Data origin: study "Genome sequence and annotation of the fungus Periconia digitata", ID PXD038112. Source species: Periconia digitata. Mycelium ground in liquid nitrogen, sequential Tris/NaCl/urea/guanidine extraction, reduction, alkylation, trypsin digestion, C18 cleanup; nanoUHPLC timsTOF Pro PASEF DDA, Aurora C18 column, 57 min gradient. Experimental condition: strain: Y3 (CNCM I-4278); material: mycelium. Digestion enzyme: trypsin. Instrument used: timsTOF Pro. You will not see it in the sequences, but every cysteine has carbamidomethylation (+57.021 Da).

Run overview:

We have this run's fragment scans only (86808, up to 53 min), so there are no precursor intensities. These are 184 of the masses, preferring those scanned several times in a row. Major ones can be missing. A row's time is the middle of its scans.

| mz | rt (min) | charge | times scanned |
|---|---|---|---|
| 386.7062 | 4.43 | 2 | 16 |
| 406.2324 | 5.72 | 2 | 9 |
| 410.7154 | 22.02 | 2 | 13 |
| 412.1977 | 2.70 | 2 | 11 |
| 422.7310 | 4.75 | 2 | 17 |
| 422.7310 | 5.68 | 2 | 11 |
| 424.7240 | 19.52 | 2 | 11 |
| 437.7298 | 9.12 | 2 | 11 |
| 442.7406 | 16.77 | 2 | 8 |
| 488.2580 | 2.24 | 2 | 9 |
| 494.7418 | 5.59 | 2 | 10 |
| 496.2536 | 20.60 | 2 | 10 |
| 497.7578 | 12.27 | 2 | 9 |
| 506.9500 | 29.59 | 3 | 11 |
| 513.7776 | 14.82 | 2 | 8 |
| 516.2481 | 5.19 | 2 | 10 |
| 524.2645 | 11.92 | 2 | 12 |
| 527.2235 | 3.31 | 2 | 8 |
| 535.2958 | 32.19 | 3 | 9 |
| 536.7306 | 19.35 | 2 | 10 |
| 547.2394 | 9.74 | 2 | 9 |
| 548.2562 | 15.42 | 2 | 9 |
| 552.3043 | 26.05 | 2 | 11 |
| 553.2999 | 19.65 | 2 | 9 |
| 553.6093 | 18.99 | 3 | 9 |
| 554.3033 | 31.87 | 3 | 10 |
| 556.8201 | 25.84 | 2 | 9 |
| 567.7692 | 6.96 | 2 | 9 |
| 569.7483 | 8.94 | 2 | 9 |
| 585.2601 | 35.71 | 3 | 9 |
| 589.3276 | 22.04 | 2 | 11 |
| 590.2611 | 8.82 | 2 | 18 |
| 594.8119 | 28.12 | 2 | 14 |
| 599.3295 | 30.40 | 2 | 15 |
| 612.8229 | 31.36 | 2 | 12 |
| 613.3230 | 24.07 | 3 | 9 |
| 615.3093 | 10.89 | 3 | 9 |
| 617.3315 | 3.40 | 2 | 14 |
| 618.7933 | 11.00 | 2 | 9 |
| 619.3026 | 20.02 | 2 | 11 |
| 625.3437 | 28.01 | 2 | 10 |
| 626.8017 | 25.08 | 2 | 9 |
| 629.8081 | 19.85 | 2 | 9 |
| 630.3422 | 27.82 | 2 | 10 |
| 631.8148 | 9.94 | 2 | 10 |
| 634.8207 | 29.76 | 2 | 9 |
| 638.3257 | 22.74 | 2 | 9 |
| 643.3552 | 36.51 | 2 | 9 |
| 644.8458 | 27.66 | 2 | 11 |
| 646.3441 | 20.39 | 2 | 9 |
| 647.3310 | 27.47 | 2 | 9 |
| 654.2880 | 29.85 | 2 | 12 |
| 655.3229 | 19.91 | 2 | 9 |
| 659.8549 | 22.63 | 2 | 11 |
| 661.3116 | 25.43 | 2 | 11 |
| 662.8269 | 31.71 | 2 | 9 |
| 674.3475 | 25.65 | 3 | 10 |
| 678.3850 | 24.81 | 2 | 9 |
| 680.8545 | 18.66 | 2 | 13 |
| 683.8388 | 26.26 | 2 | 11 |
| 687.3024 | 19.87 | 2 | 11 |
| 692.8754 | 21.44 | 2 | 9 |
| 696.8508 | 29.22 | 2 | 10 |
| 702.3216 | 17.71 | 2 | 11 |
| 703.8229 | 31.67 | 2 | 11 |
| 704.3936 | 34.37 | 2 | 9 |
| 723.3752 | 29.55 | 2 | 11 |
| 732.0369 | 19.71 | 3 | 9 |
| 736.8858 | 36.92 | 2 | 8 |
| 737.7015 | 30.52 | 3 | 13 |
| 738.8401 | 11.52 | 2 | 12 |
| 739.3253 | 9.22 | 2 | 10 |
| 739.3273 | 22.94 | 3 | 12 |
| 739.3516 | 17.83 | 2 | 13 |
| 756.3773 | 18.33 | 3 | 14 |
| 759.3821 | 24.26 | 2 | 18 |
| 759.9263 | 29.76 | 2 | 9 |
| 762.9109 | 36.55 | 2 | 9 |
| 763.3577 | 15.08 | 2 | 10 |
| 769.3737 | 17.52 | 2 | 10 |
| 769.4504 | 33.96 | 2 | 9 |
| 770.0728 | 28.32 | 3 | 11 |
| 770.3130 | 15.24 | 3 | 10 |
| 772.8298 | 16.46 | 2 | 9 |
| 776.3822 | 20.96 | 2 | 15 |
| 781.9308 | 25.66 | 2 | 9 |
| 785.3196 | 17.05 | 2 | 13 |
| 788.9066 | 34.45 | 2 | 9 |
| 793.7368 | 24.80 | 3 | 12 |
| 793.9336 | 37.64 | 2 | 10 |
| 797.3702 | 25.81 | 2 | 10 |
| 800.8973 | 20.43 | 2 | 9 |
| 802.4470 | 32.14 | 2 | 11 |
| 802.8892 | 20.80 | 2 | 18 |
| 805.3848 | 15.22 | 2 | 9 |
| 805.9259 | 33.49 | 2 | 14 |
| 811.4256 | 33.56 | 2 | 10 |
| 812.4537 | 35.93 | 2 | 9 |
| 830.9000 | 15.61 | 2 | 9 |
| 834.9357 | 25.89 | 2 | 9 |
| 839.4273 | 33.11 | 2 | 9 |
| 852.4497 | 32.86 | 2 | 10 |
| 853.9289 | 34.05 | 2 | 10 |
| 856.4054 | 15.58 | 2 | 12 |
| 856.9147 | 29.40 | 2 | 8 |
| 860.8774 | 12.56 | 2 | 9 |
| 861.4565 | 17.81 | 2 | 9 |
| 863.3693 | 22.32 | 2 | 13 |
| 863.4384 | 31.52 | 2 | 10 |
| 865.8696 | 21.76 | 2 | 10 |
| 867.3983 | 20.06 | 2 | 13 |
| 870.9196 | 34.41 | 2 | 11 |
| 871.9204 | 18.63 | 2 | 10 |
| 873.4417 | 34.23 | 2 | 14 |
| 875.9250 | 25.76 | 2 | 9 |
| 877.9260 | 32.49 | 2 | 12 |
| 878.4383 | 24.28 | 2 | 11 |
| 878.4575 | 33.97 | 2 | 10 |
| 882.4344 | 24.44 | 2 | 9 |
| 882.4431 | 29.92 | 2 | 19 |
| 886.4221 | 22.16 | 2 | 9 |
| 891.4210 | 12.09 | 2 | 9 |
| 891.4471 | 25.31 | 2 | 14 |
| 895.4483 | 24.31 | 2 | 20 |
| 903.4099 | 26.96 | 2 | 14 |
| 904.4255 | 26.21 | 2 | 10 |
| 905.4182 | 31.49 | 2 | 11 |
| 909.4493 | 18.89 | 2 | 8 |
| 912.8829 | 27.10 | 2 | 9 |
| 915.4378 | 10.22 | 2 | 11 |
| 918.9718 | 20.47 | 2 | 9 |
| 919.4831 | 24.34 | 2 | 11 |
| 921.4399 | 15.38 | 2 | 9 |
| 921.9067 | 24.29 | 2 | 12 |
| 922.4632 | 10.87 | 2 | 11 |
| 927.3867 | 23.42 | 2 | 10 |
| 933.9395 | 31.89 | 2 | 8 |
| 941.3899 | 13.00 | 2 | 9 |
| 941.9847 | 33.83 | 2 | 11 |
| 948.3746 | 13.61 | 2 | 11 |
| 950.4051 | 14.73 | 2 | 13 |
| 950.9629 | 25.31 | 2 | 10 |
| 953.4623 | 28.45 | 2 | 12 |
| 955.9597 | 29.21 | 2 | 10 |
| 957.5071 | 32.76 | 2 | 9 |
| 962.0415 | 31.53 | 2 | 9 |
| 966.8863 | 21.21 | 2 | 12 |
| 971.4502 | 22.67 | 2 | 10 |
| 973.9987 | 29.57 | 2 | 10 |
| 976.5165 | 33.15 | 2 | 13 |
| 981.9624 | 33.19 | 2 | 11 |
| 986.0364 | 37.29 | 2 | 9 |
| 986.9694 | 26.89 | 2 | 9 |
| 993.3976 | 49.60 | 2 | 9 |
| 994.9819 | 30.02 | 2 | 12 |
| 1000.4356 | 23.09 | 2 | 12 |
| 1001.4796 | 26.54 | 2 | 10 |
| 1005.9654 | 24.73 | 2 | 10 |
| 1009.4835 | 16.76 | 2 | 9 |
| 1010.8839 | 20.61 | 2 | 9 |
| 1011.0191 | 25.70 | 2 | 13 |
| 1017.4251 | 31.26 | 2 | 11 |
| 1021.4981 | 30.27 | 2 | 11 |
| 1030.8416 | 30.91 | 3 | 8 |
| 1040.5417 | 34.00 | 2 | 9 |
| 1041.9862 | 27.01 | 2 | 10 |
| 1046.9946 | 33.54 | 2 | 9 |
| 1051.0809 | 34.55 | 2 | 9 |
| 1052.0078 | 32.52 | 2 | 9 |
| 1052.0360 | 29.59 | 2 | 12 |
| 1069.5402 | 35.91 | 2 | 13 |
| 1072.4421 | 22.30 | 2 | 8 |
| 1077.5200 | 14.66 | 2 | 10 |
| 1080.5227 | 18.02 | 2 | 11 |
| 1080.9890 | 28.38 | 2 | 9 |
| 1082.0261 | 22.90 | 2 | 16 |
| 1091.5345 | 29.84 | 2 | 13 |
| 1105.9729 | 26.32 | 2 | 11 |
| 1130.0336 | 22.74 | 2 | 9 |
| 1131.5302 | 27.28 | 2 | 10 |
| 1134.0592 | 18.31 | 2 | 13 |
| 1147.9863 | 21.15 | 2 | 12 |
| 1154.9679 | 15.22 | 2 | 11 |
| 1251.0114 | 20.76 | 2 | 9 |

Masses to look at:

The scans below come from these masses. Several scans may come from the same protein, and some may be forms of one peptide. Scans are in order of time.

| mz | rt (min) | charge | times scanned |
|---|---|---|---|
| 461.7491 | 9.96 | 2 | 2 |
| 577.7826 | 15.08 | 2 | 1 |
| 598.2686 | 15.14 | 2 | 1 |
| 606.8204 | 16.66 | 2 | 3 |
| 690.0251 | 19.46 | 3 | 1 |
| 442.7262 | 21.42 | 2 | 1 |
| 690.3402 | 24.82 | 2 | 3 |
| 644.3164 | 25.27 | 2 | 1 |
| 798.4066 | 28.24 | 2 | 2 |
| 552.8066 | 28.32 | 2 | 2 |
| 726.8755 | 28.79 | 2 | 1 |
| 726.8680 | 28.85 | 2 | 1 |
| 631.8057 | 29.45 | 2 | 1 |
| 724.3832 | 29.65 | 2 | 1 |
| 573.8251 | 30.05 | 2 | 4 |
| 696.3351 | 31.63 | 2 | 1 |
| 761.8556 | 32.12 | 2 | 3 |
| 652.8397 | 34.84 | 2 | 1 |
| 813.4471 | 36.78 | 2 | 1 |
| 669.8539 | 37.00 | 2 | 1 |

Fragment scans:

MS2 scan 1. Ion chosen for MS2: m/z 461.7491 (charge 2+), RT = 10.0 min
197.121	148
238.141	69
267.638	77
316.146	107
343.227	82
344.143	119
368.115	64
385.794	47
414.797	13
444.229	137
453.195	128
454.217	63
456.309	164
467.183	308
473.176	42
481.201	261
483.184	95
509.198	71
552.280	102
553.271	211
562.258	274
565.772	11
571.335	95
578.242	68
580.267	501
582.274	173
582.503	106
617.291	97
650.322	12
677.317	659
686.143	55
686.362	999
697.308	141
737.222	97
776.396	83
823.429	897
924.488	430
Rank 1: VHDDIPVK
Confidence: 99%
Next best: none close
From: VID27-domain-containing protein (PDIGIT_LOCUS8366, A0A9W4XW07)
Identified fragments:
686.362 y6
823.429 y7
677.317 b6
580.267 b5
467.183 b4
562.258 b5-H2O
481.201 int(HDDI)
456.309 y4
344.143 int(DDI)
571.335 y5
776.396 b7
343.227 y3
368.115 int(HDD)

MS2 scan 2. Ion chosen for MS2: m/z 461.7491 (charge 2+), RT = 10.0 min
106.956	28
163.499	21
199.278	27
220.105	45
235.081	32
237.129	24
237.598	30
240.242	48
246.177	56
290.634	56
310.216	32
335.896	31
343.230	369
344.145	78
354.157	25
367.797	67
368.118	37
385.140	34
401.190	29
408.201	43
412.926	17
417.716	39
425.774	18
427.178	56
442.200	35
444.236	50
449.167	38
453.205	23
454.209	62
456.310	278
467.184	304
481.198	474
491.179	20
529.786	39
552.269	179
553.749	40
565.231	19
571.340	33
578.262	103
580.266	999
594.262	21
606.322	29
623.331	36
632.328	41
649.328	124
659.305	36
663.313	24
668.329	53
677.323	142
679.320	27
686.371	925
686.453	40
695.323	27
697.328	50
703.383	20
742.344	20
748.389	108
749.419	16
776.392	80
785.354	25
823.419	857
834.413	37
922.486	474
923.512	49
The same precursor as scan 1 and at about the same time. Shared peaks include scan 1's b5, b6, b7, y3, y4, y5, y6 and y7.
Rank 1: VHDDIPVK
Confidence: 99%
Next best: none close
From: VID27-domain-containing protein (PDIGIT_LOCUS8366, A0A9W4XW07)
Identified fragments:
580.266 b5
686.371 y6
823.419 y7
481.198 int(HDDI)
922.486 precursor
343.230 y3
467.184 b4
456.310 y4
552.269 a5
677.323 b6
649.328 a6
748.389 a7
776.392 b7
290.634 b5++
246.177 y2
449.167 b4-H2O
368.118 int(HDD)
659.305 b6-H2O
571.340 y5
237.129 b2

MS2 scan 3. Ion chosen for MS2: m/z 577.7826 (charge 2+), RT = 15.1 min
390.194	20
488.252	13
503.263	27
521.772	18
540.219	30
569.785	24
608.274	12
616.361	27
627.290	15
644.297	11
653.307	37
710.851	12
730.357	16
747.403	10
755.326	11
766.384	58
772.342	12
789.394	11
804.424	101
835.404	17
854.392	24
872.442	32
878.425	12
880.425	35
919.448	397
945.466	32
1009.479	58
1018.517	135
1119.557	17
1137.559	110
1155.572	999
Rank 1: unknown

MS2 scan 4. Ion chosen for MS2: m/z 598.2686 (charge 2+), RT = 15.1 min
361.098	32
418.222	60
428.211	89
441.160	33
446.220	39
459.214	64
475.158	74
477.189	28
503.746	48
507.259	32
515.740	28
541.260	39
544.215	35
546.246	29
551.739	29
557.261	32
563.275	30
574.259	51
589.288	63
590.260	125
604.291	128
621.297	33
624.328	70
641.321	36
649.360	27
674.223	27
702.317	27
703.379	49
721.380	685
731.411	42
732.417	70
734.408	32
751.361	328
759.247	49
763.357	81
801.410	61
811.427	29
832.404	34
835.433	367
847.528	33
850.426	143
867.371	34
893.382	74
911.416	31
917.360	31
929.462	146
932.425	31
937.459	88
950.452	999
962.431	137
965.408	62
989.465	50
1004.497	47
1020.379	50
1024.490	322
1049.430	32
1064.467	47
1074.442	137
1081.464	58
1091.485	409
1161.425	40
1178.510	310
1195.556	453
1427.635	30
Rank 1: NMDNPNSLYK
Confidence: 99%
Next best: none close
From: VID27-domain-containing protein (PDIGIT_LOCUS8366, A0A9W4XW07)
Identified fragments:
950.452 y8
721.380 y6
835.433 y7
475.158 b4
624.328 y5
418.222 y7++
703.379 y6-H2O
1064.467 y9-NH3
541.260 y9++
1049.430 b9
932.425 y8-H2O

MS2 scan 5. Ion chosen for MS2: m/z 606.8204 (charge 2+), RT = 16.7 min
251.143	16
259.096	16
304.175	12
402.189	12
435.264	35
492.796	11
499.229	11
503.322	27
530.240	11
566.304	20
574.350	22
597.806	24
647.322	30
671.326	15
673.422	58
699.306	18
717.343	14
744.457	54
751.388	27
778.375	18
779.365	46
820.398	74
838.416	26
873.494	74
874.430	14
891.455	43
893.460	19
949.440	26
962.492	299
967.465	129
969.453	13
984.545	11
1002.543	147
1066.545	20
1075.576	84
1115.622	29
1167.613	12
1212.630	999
Rank 1: HLALMNASEVK
Confidence: 99%
Next best: none close
From: pyridoxal kinase (PDIGIT_LOCUS5166, A0A9W4UCC0)
Identified fragments:
1212.630 precursor
962.492 y9
967.465 b9
1075.576 y10
820.398 b8-H2O
891.455 y8
435.264 b4
647.322 y6
751.388 b7
838.416 b8
949.440 b9-H2O
597.806 precursor-H2O++
566.304 b5
1066.545 b10
778.375 y7
874.430 y8-NH3
304.175 b3-H2O

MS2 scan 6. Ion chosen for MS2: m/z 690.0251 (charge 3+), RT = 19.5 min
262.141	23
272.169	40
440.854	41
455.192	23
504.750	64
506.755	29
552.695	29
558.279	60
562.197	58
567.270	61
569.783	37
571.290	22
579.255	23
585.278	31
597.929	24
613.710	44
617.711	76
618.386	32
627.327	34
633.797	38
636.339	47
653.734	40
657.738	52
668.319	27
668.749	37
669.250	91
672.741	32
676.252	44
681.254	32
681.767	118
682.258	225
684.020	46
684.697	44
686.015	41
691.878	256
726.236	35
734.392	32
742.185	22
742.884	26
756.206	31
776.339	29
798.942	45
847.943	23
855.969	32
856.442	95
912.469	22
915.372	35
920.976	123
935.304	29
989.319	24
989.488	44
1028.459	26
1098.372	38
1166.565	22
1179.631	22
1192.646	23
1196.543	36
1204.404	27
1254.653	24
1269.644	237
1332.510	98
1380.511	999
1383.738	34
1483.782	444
Rank 1: EVENITIIGSTATSDHKPR
Confidence: 85%
Next best: none close
From: pyridoxal kinase (PDIGIT_LOCUS5166, A0A9W4UCC0)
Identified fragments:
1483.782 y14
691.878 y13++
1269.644 y12
567.270 b5-H2O
684.020 precursor-H2O+++
798.942 y15++
272.169 y2
569.783 y11-H2O++
855.969 y16++
585.278 b5
506.755 y9++
668.319 b6-H2O

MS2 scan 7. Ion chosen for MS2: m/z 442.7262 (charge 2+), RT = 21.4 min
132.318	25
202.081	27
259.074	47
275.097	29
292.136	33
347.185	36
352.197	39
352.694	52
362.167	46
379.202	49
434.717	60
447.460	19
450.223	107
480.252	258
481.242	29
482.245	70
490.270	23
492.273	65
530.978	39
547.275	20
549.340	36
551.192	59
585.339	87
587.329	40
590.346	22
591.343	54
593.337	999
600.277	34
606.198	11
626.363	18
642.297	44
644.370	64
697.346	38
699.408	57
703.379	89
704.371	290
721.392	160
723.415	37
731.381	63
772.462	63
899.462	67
Rank 1: YQITFGR
Confidence: 85%
Next best: none close
From: DNA-directed RNA polymerase subunit beta (PDIGIT_LOCUS12932, A0A9W4XQC0)
Identified fragments:
593.337 y5
704.371 y6-NH3
480.252 y4
721.392 y6
703.379 y6-H2O
352.694 y6-NH3++
379.202 y3
352.197 y6-H2O++

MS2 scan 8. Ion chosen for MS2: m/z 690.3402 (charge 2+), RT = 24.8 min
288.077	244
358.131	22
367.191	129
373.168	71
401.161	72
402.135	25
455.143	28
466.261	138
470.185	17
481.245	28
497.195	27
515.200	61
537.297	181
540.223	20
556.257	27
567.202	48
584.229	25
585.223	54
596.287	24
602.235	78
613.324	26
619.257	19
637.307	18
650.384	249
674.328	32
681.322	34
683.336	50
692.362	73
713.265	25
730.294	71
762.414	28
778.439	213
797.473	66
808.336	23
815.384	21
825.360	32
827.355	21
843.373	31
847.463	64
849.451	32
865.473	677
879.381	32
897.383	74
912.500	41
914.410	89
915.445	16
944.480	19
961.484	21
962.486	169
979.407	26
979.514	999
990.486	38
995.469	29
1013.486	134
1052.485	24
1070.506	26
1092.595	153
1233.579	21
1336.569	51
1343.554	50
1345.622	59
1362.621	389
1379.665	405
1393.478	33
Rank 1: DGDINSQLAVGYK
Confidence: 99%
Next best: none close
From: VID27-domain-containing protein (PDIGIT_LOCUS8366, A0A9W4XW07)
Identified fragments:
979.514 y9
865.473 y8
1379.665 precursor
650.384 y6
288.077 b3
778.439 y7
537.297 y5
962.486 y9-NH3
1092.595 y10
466.261 y4
1013.486 b10
367.191 y3
914.410 b9
602.235 b6
897.383 b9-NH3
401.161 b4
730.294 b7
373.168 a4
847.463 y8-H2O
515.200 b5
585.223 b6-NH3
681.322 precursor-H2O++
825.360 b8-H2O
843.373 b8
995.469 b10-H2O
481.245 y9-H2O++
497.195 b5-H2O
1070.506 b11
584.229 b6-H2O
713.265 b7-NH3
1052.485 b11-H2O
815.384 a8
961.484 y9-H2O
1233.579 b12

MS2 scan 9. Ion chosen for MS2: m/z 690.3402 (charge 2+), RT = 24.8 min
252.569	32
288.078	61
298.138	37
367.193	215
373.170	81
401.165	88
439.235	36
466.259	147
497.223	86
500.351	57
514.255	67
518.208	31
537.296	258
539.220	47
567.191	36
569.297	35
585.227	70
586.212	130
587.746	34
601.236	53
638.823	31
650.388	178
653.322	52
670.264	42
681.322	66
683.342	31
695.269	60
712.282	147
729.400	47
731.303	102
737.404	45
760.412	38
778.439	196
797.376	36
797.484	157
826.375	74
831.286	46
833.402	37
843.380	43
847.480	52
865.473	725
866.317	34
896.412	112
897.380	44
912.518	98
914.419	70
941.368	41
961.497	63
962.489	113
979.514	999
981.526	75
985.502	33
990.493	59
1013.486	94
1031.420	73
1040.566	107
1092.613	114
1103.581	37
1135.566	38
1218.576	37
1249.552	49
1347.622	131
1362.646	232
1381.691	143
Same precursor as scan 8 and at about the same time. Recurring here: that scan's y3, y4, y5, y6, y7, y8, y9 and y10.
Rank 1: DGDINSQLAVGYK
Confidence: 99%
Next best: none close
From: VID27-domain-containing protein (PDIGIT_LOCUS8366, A0A9W4XW07)
Identified fragments:
979.514 y9
865.473 y8
537.296 y5
367.193 y3
778.439 y7
650.388 y6
712.282 b7-H2O
466.259 y4
1092.613 y10
962.489 y9-NH3
896.412 b9-H2O
1013.486 b10
401.165 b4
373.170 a4
914.419 b9
681.322 precursor-H2O++
961.497 y9-H2O
288.078 b3
847.480 y8-H2O
897.380 b9-NH3
843.380 b8

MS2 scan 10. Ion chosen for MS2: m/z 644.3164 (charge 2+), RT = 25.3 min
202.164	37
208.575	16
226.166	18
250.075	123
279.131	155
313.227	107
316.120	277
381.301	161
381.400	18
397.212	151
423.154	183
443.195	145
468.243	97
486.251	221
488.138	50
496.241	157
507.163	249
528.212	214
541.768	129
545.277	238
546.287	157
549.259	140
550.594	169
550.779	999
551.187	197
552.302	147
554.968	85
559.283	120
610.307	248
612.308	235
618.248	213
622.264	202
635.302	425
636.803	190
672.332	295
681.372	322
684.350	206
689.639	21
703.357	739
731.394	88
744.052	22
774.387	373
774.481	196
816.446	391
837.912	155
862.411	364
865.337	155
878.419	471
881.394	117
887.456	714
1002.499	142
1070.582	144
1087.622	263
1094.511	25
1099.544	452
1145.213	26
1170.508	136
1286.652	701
Rank 1: STPDLASAPSWR
Confidence: 99%
Next best: none close
From: pyridoxal kinase (PDIGIT_LOCUS5166, A0A9W4UCC0)
Identified fragments:
703.357 y6
887.456 y8
1099.544 y10
774.387 y7
672.332 b7
545.277 y4
496.241 b5-H2O
1002.499 y9
541.768 y10-NH3++

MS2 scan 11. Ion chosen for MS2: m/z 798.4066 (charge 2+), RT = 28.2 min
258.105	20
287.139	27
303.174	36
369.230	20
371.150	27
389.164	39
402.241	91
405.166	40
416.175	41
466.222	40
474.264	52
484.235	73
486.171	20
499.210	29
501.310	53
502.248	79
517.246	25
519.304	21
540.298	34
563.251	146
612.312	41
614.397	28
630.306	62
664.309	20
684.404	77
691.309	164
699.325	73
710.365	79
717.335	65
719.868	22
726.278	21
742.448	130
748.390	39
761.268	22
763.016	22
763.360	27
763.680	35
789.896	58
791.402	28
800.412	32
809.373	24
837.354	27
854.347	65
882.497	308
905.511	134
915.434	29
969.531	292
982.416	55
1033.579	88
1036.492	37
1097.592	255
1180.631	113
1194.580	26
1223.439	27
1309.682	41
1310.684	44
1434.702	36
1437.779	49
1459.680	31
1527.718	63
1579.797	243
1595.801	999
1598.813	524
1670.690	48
Rank 1: TGQEFQYQLVVQR
Confidence: 99%
Next best: none close
From: VID27-domain-containing protein (PDIGIT_LOCUS8366, A0A9W4XW07)
Identified fragments:
1595.801 precursor
691.309 b6
563.251 b5
905.511 y7
742.448 y6
1180.631 y9
402.241 y3
1033.579 y8
710.365 y11-H2O++
854.347 b7
789.896 precursor-NH3++
982.416 b8
501.310 y4
1310.684 y10 isotope
416.175 b4
1309.682 y10
303.174 y2
614.397 y5
837.354 b7-NH3
287.139 b3
1194.580 b10

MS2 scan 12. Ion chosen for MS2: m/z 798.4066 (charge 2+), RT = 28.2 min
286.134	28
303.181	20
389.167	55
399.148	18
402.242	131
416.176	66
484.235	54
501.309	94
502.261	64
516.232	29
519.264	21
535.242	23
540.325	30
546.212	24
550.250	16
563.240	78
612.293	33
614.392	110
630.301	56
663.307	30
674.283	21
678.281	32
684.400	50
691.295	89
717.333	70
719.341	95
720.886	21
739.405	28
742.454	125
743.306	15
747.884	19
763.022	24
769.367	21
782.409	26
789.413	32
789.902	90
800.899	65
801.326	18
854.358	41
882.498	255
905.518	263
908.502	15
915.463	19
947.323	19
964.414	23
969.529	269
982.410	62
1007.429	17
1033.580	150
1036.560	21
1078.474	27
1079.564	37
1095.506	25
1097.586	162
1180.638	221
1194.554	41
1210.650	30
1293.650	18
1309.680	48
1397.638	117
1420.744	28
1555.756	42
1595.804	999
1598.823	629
Same precursor as scan 11 and at about the same time. Shared peaks include that scan's y3, y4, y5, y6, y7, y8, y9 and y10.
Rank 1: TGQEFQYQLVVQR
Confidence: 99%
Next best: none close
From: VID27-domain-containing protein (PDIGIT_LOCUS8366, A0A9W4XW07)
Identified fragments:
1595.804 precursor
905.518 y7
1180.638 y9
1033.580 y8
402.242 y3
742.454 y6
614.392 y5
501.309 y4
789.902 precursor-NH3++
691.295 b6
563.240 b5
416.176 b4
982.410 b8
1309.680 y10
854.358 b7
1194.554 b10
789.413 precursor-H2O++
663.307 a6
1078.474 b9-NH3
1095.506 b9
546.212 b5-NH3
964.414 b8-H2O
674.283 b6-NH3
303.181 y2
747.884 y12++
1293.650 b11
399.148 b4-NH3

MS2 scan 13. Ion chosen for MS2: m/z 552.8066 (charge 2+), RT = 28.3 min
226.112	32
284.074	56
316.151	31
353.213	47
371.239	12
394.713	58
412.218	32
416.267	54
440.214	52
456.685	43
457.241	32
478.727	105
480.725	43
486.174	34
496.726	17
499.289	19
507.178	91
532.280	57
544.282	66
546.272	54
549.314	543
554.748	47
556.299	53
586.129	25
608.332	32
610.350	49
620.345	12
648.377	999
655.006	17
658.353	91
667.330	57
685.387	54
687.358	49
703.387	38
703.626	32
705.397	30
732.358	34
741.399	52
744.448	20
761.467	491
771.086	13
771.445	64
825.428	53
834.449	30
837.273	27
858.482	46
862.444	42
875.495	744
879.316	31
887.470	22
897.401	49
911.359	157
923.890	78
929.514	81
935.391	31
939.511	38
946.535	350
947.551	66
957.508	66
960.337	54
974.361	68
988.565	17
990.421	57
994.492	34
Rank 1: SAANIVQVFR
Confidence: 99%
Next best: none close
From: DNA-directed RNA polymerase subunit beta (PDIGIT_LOCUS12932, A0A9W4XQC0)
Identified fragments:
648.377 y5
875.495 y7
549.314 y4
761.467 y6
946.535 y8
929.514 y8-NH3
532.280 y4-NH3
667.330 b7-NH3
556.299 b6
440.214 b5-NH3
858.482 y7-NH3
457.241 b5
744.448 y6-NH3

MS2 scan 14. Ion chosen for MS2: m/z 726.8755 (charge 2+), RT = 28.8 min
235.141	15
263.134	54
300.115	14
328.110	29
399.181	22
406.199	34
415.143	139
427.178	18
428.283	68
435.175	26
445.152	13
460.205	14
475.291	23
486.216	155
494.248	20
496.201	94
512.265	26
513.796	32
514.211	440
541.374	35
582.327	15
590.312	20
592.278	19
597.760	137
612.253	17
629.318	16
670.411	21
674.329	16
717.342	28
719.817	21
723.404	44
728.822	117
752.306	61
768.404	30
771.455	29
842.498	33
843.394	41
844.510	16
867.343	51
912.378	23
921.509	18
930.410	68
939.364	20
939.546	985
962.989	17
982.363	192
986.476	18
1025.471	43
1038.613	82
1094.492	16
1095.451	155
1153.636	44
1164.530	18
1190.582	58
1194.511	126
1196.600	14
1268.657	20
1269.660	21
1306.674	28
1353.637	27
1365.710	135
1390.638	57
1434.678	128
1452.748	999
Rank 1: SPDDVPATELPLAK
Confidence: 99%
Next best: none close
From: pyridoxal kinase (PDIGIT_LOCUS5166, A0A9W4UCC0)
Identified fragments:
1452.748 precursor
939.546 y9
514.211 b5
486.216 a5
415.143 b4
1365.710 y13
496.201 b5-H2O
1038.613 y10
428.283 y4
1153.636 y11
1025.471 b10
541.374 y5
842.498 y8
328.110 int(PDD)
771.455 y7
512.265 int(PATEL)
912.378 b9
670.411 y6
1269.660 y12 isotope
1268.657 y12
427.178 int(PDDV)
300.115 b3

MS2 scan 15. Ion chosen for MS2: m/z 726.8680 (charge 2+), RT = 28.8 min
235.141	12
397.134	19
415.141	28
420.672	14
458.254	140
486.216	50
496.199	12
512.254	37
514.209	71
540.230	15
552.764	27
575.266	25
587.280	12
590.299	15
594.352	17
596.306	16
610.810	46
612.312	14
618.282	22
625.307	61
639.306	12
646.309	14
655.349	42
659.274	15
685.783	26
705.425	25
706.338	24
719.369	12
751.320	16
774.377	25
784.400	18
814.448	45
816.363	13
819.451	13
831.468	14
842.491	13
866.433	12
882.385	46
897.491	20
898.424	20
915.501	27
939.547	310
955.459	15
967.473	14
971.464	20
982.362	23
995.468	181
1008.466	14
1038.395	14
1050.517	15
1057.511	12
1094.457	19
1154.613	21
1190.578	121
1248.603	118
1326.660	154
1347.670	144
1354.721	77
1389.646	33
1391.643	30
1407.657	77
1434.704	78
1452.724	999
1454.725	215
Same precursor as scan 14 and at about the same time. The peaks in common include that scan's b4, b5, y8 and y9.
Rank 1: SPDDVPATELPLAK
Confidence: 60%
Next best: none close
From: pyridoxal kinase (PDIGIT_LOCUS5166, A0A9W4UCC0), if the peptide is right
Identified fragments:
939.547 y9
514.209 b5
486.216 a5
415.141 b4
397.134 b4-H2O
842.491 y8
496.199 b5-H2O

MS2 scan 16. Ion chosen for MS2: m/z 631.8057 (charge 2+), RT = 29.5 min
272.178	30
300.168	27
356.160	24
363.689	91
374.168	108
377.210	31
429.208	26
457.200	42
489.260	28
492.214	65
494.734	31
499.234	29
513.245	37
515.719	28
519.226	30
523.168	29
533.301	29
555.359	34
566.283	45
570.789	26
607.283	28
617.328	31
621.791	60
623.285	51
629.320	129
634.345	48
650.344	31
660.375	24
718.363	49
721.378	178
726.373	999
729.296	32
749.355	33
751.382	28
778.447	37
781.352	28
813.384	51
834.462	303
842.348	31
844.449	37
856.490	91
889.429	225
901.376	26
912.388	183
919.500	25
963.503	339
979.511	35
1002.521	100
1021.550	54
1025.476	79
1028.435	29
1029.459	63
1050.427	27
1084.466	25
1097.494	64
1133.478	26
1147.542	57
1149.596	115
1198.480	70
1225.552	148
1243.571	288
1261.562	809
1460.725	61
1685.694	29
Rank 1: EMLYPPDLER
Confidence: 80%
Next best: none close
From: pyridoxal kinase (PDIGIT_LOCUS5166, A0A9W4UCC0), if the peptide is right
Identified fragments:
726.373 y6
889.429 y7
629.320 y5
374.168 b3
1002.521 y8
363.689 y6++
623.285 precursor-NH3++
519.226 b4-H2O
356.160 b3-H2O
Probably co-isolated: LWELSTGVTTR (2+), giving b2 300.168, y3 377.210, b3 429.208, y5 533.301, y6 634.345, y7 721.378, y8 834.462, y9 963.503

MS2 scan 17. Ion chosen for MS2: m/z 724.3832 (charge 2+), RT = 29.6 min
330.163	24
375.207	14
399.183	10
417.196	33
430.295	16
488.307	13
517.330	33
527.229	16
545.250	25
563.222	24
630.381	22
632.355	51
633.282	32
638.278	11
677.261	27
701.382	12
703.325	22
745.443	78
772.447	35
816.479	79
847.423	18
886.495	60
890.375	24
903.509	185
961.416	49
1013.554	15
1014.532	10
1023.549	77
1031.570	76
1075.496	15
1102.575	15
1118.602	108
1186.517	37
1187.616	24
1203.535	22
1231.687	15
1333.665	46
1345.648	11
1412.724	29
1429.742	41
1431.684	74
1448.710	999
Rank 1: TDLSQSALDSAVLK
Confidence: 99%
Next best: none close
From: pyridoxal kinase (PDIGIT_LOCUS5166, A0A9W4UCC0)
Identified fragments:
903.509 y9
1118.602 y11
816.479 y8
745.443 y7
1031.570 y10
886.495 y9-NH3
632.355 y6
417.196 b4
517.330 y5
545.250 b5
330.163 b3
703.325 b7
430.295 y4
1231.687 y12
1013.554 y10-H2O
1014.532 y10-NH3
399.183 b4-H2O
Probably co-isolated: DFYHNAAAALEVK (2+), giving y4 488.307, b4 563.222, y6 630.381, b5 677.261, b8 890.375, b9 961.416, y10 1023.549, b11 1203.535

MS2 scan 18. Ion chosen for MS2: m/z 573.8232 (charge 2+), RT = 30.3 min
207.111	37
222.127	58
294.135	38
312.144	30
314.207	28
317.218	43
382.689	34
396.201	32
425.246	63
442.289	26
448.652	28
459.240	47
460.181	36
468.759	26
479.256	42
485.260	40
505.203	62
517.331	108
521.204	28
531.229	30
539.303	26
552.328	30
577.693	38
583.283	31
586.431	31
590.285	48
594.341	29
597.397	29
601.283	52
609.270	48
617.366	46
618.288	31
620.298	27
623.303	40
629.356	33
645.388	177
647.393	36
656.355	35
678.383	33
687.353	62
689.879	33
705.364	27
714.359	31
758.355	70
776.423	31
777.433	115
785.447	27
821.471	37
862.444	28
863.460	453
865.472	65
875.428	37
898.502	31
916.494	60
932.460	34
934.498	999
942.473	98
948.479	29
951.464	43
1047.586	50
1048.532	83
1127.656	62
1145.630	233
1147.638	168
Rank 1: VLASMQSILGK
Confidence: 99%
Next best: none close
From: pyridoxal kinase (PDIGIT_LOCUS5166, A0A9W4UCC0)
Identified fragments:
934.498 y9
863.460 y8
645.388 y6
517.331 y5
916.494 y9-H2O
1047.586 y10
459.240 y9-NH3++
317.218 y3
776.423 y7
314.207 int(SIL)

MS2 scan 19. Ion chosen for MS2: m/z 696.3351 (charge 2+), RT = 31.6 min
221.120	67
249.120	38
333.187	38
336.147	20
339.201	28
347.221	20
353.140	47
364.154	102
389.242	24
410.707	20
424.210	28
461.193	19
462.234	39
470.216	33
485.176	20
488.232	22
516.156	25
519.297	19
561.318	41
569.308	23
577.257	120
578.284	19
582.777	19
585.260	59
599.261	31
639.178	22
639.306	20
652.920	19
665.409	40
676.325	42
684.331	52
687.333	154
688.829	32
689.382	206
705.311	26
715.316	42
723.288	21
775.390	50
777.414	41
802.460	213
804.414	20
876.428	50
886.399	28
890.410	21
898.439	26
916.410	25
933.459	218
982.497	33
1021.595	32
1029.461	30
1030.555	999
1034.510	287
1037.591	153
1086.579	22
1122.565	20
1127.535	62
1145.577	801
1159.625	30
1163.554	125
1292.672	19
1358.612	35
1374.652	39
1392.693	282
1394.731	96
Rank 1: DLETGTVVDEWK
Confidence: 99%
Next best: none close
From: VID27-domain-containing protein (PDIGIT_LOCUS8366, A0A9W4XW07)
Identified fragments:
1034.510 y9
933.459 y8
687.333 precursor-H2O++
1163.554 y10
577.257 y4
775.390 y6
876.428 y7
676.325 y5
462.234 y3
333.187 y2
599.261 b6-H2O

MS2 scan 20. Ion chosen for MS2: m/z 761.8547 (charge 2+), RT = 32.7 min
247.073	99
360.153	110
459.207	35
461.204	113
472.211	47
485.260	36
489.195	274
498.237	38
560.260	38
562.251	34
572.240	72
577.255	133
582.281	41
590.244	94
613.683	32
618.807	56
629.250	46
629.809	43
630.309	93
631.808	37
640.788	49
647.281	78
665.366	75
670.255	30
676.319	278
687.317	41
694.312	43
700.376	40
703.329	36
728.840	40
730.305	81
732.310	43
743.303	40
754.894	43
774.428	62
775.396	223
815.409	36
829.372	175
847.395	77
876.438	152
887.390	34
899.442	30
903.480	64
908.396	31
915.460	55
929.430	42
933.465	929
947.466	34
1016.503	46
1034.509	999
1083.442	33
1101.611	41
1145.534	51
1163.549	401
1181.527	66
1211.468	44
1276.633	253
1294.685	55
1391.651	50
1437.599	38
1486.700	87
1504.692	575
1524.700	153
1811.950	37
Against scan 19, this peptide measures about 131.04 Da heavier. Shared peaks include scan 19's y4, y5, y6, y7, y8, y9 and y10.
Rank 1: MDLETGTVVDEWK
Confidence: 99%
Next best: none close
From: VID27-domain-containing protein (PDIGIT_LOCUS8366, A0A9W4XW07)
Identified fragments:
1034.509 y9
933.465 y8
1163.549 y10
676.319 y5
489.195 b4
1276.633 y11
775.396 y6
829.372 b8-H2O
876.438 y7
577.255 y4
461.204 a4
360.153 b3
247.073 b2
590.244 b5
630.309 y11-NH3++
730.305 b7-H2O
647.281 b6
847.395 b8
572.240 b5-H2O
915.460 y8-H2O
1145.534 y10-H2O
1391.651 y12
1016.503 y9-H2O
629.250 b6-H2O
629.809 y11-H2O++
582.281 y10++
687.317 y12-H2O++
459.207 int(DLET)
562.251 a5

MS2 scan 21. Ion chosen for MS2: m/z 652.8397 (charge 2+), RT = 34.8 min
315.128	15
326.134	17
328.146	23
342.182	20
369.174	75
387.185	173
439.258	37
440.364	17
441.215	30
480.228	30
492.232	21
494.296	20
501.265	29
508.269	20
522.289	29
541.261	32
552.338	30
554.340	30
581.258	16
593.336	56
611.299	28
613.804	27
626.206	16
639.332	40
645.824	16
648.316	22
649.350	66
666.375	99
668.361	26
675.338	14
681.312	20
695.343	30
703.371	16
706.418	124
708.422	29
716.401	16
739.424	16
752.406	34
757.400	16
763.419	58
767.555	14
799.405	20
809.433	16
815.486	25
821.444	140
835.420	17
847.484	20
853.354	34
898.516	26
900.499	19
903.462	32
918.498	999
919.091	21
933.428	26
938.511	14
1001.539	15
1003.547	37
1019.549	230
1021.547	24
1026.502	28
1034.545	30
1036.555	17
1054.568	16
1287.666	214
Rank 1: DGLTPDIIINPH
Confidence: 99%
Next best: none close
From: DNA-directed RNA polymerase subunit beta (PDIGIT_LOCUS12932, A0A9W4XQC0)
Identified fragments:
918.498 y8
1019.549 y9
387.185 b4
821.444 y7
706.418 y6
666.375 int(PDIIIN)
369.174 b4-H2O
593.336 y5
1034.545 b10-H2O
552.338 int(PDIII)
501.265 y9-H2O++
581.258 b6-H2O
1001.539 y9-H2O
938.511 b9

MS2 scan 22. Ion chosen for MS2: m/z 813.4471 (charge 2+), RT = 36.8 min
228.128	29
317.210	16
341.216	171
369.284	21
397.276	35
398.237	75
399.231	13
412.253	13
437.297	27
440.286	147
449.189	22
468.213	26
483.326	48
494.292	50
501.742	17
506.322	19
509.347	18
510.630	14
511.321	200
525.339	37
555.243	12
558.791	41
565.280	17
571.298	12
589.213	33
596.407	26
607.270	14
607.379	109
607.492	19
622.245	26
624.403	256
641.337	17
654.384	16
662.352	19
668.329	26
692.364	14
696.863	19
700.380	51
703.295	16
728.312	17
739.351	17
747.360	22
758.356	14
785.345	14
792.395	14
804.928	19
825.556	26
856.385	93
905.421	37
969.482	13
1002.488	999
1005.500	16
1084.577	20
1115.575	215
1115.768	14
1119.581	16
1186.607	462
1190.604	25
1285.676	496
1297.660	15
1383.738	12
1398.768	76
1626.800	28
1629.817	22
Rank 1: NLIVALPNEVDMVAK
Confidence: 90%
Next best: none close
From: VID27-domain-containing protein (PDIGIT_LOCUS8366, A0A9W4XW07)
Identified fragments:
1002.488 y9
1285.676 y12
1186.607 y11
624.403 b6
1115.575 y10
511.321 b5
341.216 b3
440.286 b4
607.379 b6-NH3
1398.768 y13
494.292 b5-NH3
483.326 a5
397.276 int(LIVA)
596.407 a6
662.352 y6
804.928 precursor-NH3++
501.742 y9++

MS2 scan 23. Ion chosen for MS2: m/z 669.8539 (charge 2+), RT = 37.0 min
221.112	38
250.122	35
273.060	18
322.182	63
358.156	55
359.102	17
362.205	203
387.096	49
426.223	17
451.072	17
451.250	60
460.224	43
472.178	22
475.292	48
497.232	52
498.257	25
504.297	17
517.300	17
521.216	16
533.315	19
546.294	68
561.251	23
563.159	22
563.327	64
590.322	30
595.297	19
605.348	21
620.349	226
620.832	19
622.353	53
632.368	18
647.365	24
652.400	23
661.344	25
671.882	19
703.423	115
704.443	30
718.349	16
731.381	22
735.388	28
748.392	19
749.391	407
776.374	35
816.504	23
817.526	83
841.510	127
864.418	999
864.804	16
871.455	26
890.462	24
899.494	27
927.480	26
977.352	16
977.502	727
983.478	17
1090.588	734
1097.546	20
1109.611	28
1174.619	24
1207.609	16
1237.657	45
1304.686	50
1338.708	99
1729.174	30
Rank 1: TFLLDEGLQFR
Confidence: 99%
Next best: none close
From: VID27-domain-containing protein (PDIGIT_LOCUS8366, A0A9W4XW07)
Identified fragments:
864.418 y7
1090.588 y9
977.502 y8
749.391 y6
620.349 y5
362.205 b3
1338.708 precursor
546.294 y4-NH3
563.327 y4
322.182 y2
475.292 b4
1237.657 y10
776.374 b7
590.322 b5
871.455 b8-H2O
661.344 precursor-NH3++
731.381 y6-H2O

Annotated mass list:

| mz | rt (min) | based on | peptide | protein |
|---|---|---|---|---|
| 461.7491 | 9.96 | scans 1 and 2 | VHDDIPVK | VID27-domain-containing protein (A0A9W4XW07) |
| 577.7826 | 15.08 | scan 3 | no label | - |
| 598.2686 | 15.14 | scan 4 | NMDNPNSLYK | VID27-domain-containing protein (A0A9W4XW07) |
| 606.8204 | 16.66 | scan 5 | HLALMNASEVK | pyridoxal kinase (A0A9W4UCC0) |
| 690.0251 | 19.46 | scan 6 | EVENITIIGSTATSDHKPR | pyridoxal kinase (A0A9W4UCC0) |
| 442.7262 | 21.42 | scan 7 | YQITFGR | DNA-directed RNA polymerase subunit beta (A0A9W4XQC0) |
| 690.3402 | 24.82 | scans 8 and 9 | DGDINSQLAVGYK | VID27-domain-containing protein (A0A9W4XW07) |
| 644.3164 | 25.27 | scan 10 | STPDLASAPSWR | pyridoxal kinase (A0A9W4UCC0) |
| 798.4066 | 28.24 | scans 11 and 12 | TGQEFQYQLVVQR | VID27-domain-containing protein (A0A9W4XW07) |
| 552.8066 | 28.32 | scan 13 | SAANIVQVFR | DNA-directed RNA polymerase subunit beta (A0A9W4XQC0) |
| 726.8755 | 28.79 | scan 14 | SPDDVPATELPLAK | pyridoxal kinase (A0A9W4UCC0) |
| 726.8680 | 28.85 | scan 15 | SPDDVPATELPLAK (uncertain) | pyridoxal kinase (A0A9W4UCC0), if the peptide is right |
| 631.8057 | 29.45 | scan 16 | EMLYPPDLER (uncertain) | pyridoxal kinase (A0A9W4UCC0), if the peptide is right |
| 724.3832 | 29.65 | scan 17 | TDLSQSALDSAVLK | pyridoxal kinase (A0A9W4UCC0) |
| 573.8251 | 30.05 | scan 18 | VLASMQSILGK | pyridoxal kinase (A0A9W4UCC0) |
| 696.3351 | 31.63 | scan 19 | DLETGTVVDEWK | VID27-domain-containing protein (A0A9W4XW07) |
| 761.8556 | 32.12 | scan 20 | MDLETGTVVDEWK | VID27-domain-containing protein (A0A9W4XW07) |
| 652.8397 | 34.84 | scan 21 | DGLTPDIIINPH | DNA-directed RNA polymerase subunit beta (A0A9W4XQC0) |
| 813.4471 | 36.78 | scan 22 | NLIVALPNEVDMVAK | VID27-domain-containing protein (A0A9W4XW07) |
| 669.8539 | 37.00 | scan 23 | TFLLDEGLQFR | VID27-domain-containing protein (A0A9W4XW07) |

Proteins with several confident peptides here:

- Scans 1, 2, 4, 8, 9, 11, 12, 19, 20, 22 and 23: 8 peptides of VID27-domain-containing protein (PDIGIT_LOCUS8366, A0A9W4XW07). These scans cover residues 54-66, 96-106, 423-435, 493-523 and 749-763 of its 802 residues.
- Scans 5, 6, 10, 14, 17 and 18: 6 peptides of pyridoxal kinase (PDIGIT_LOCUS5166, A0A9W4UCC0). These scans cover residues 225-257, 293-318, 323-333 and 369-379 of its 408 residues. Scans 15 and 16 may belong here too.
- Scans 7, 13 and 21: 3 peptides of DNA-directed RNA polymerase subunit beta (PDIGIT_LOCUS12932, A0A9W4XQC0). These scans cover residues 87-93, 228-237 and 1029-1040 of its 1252 residues.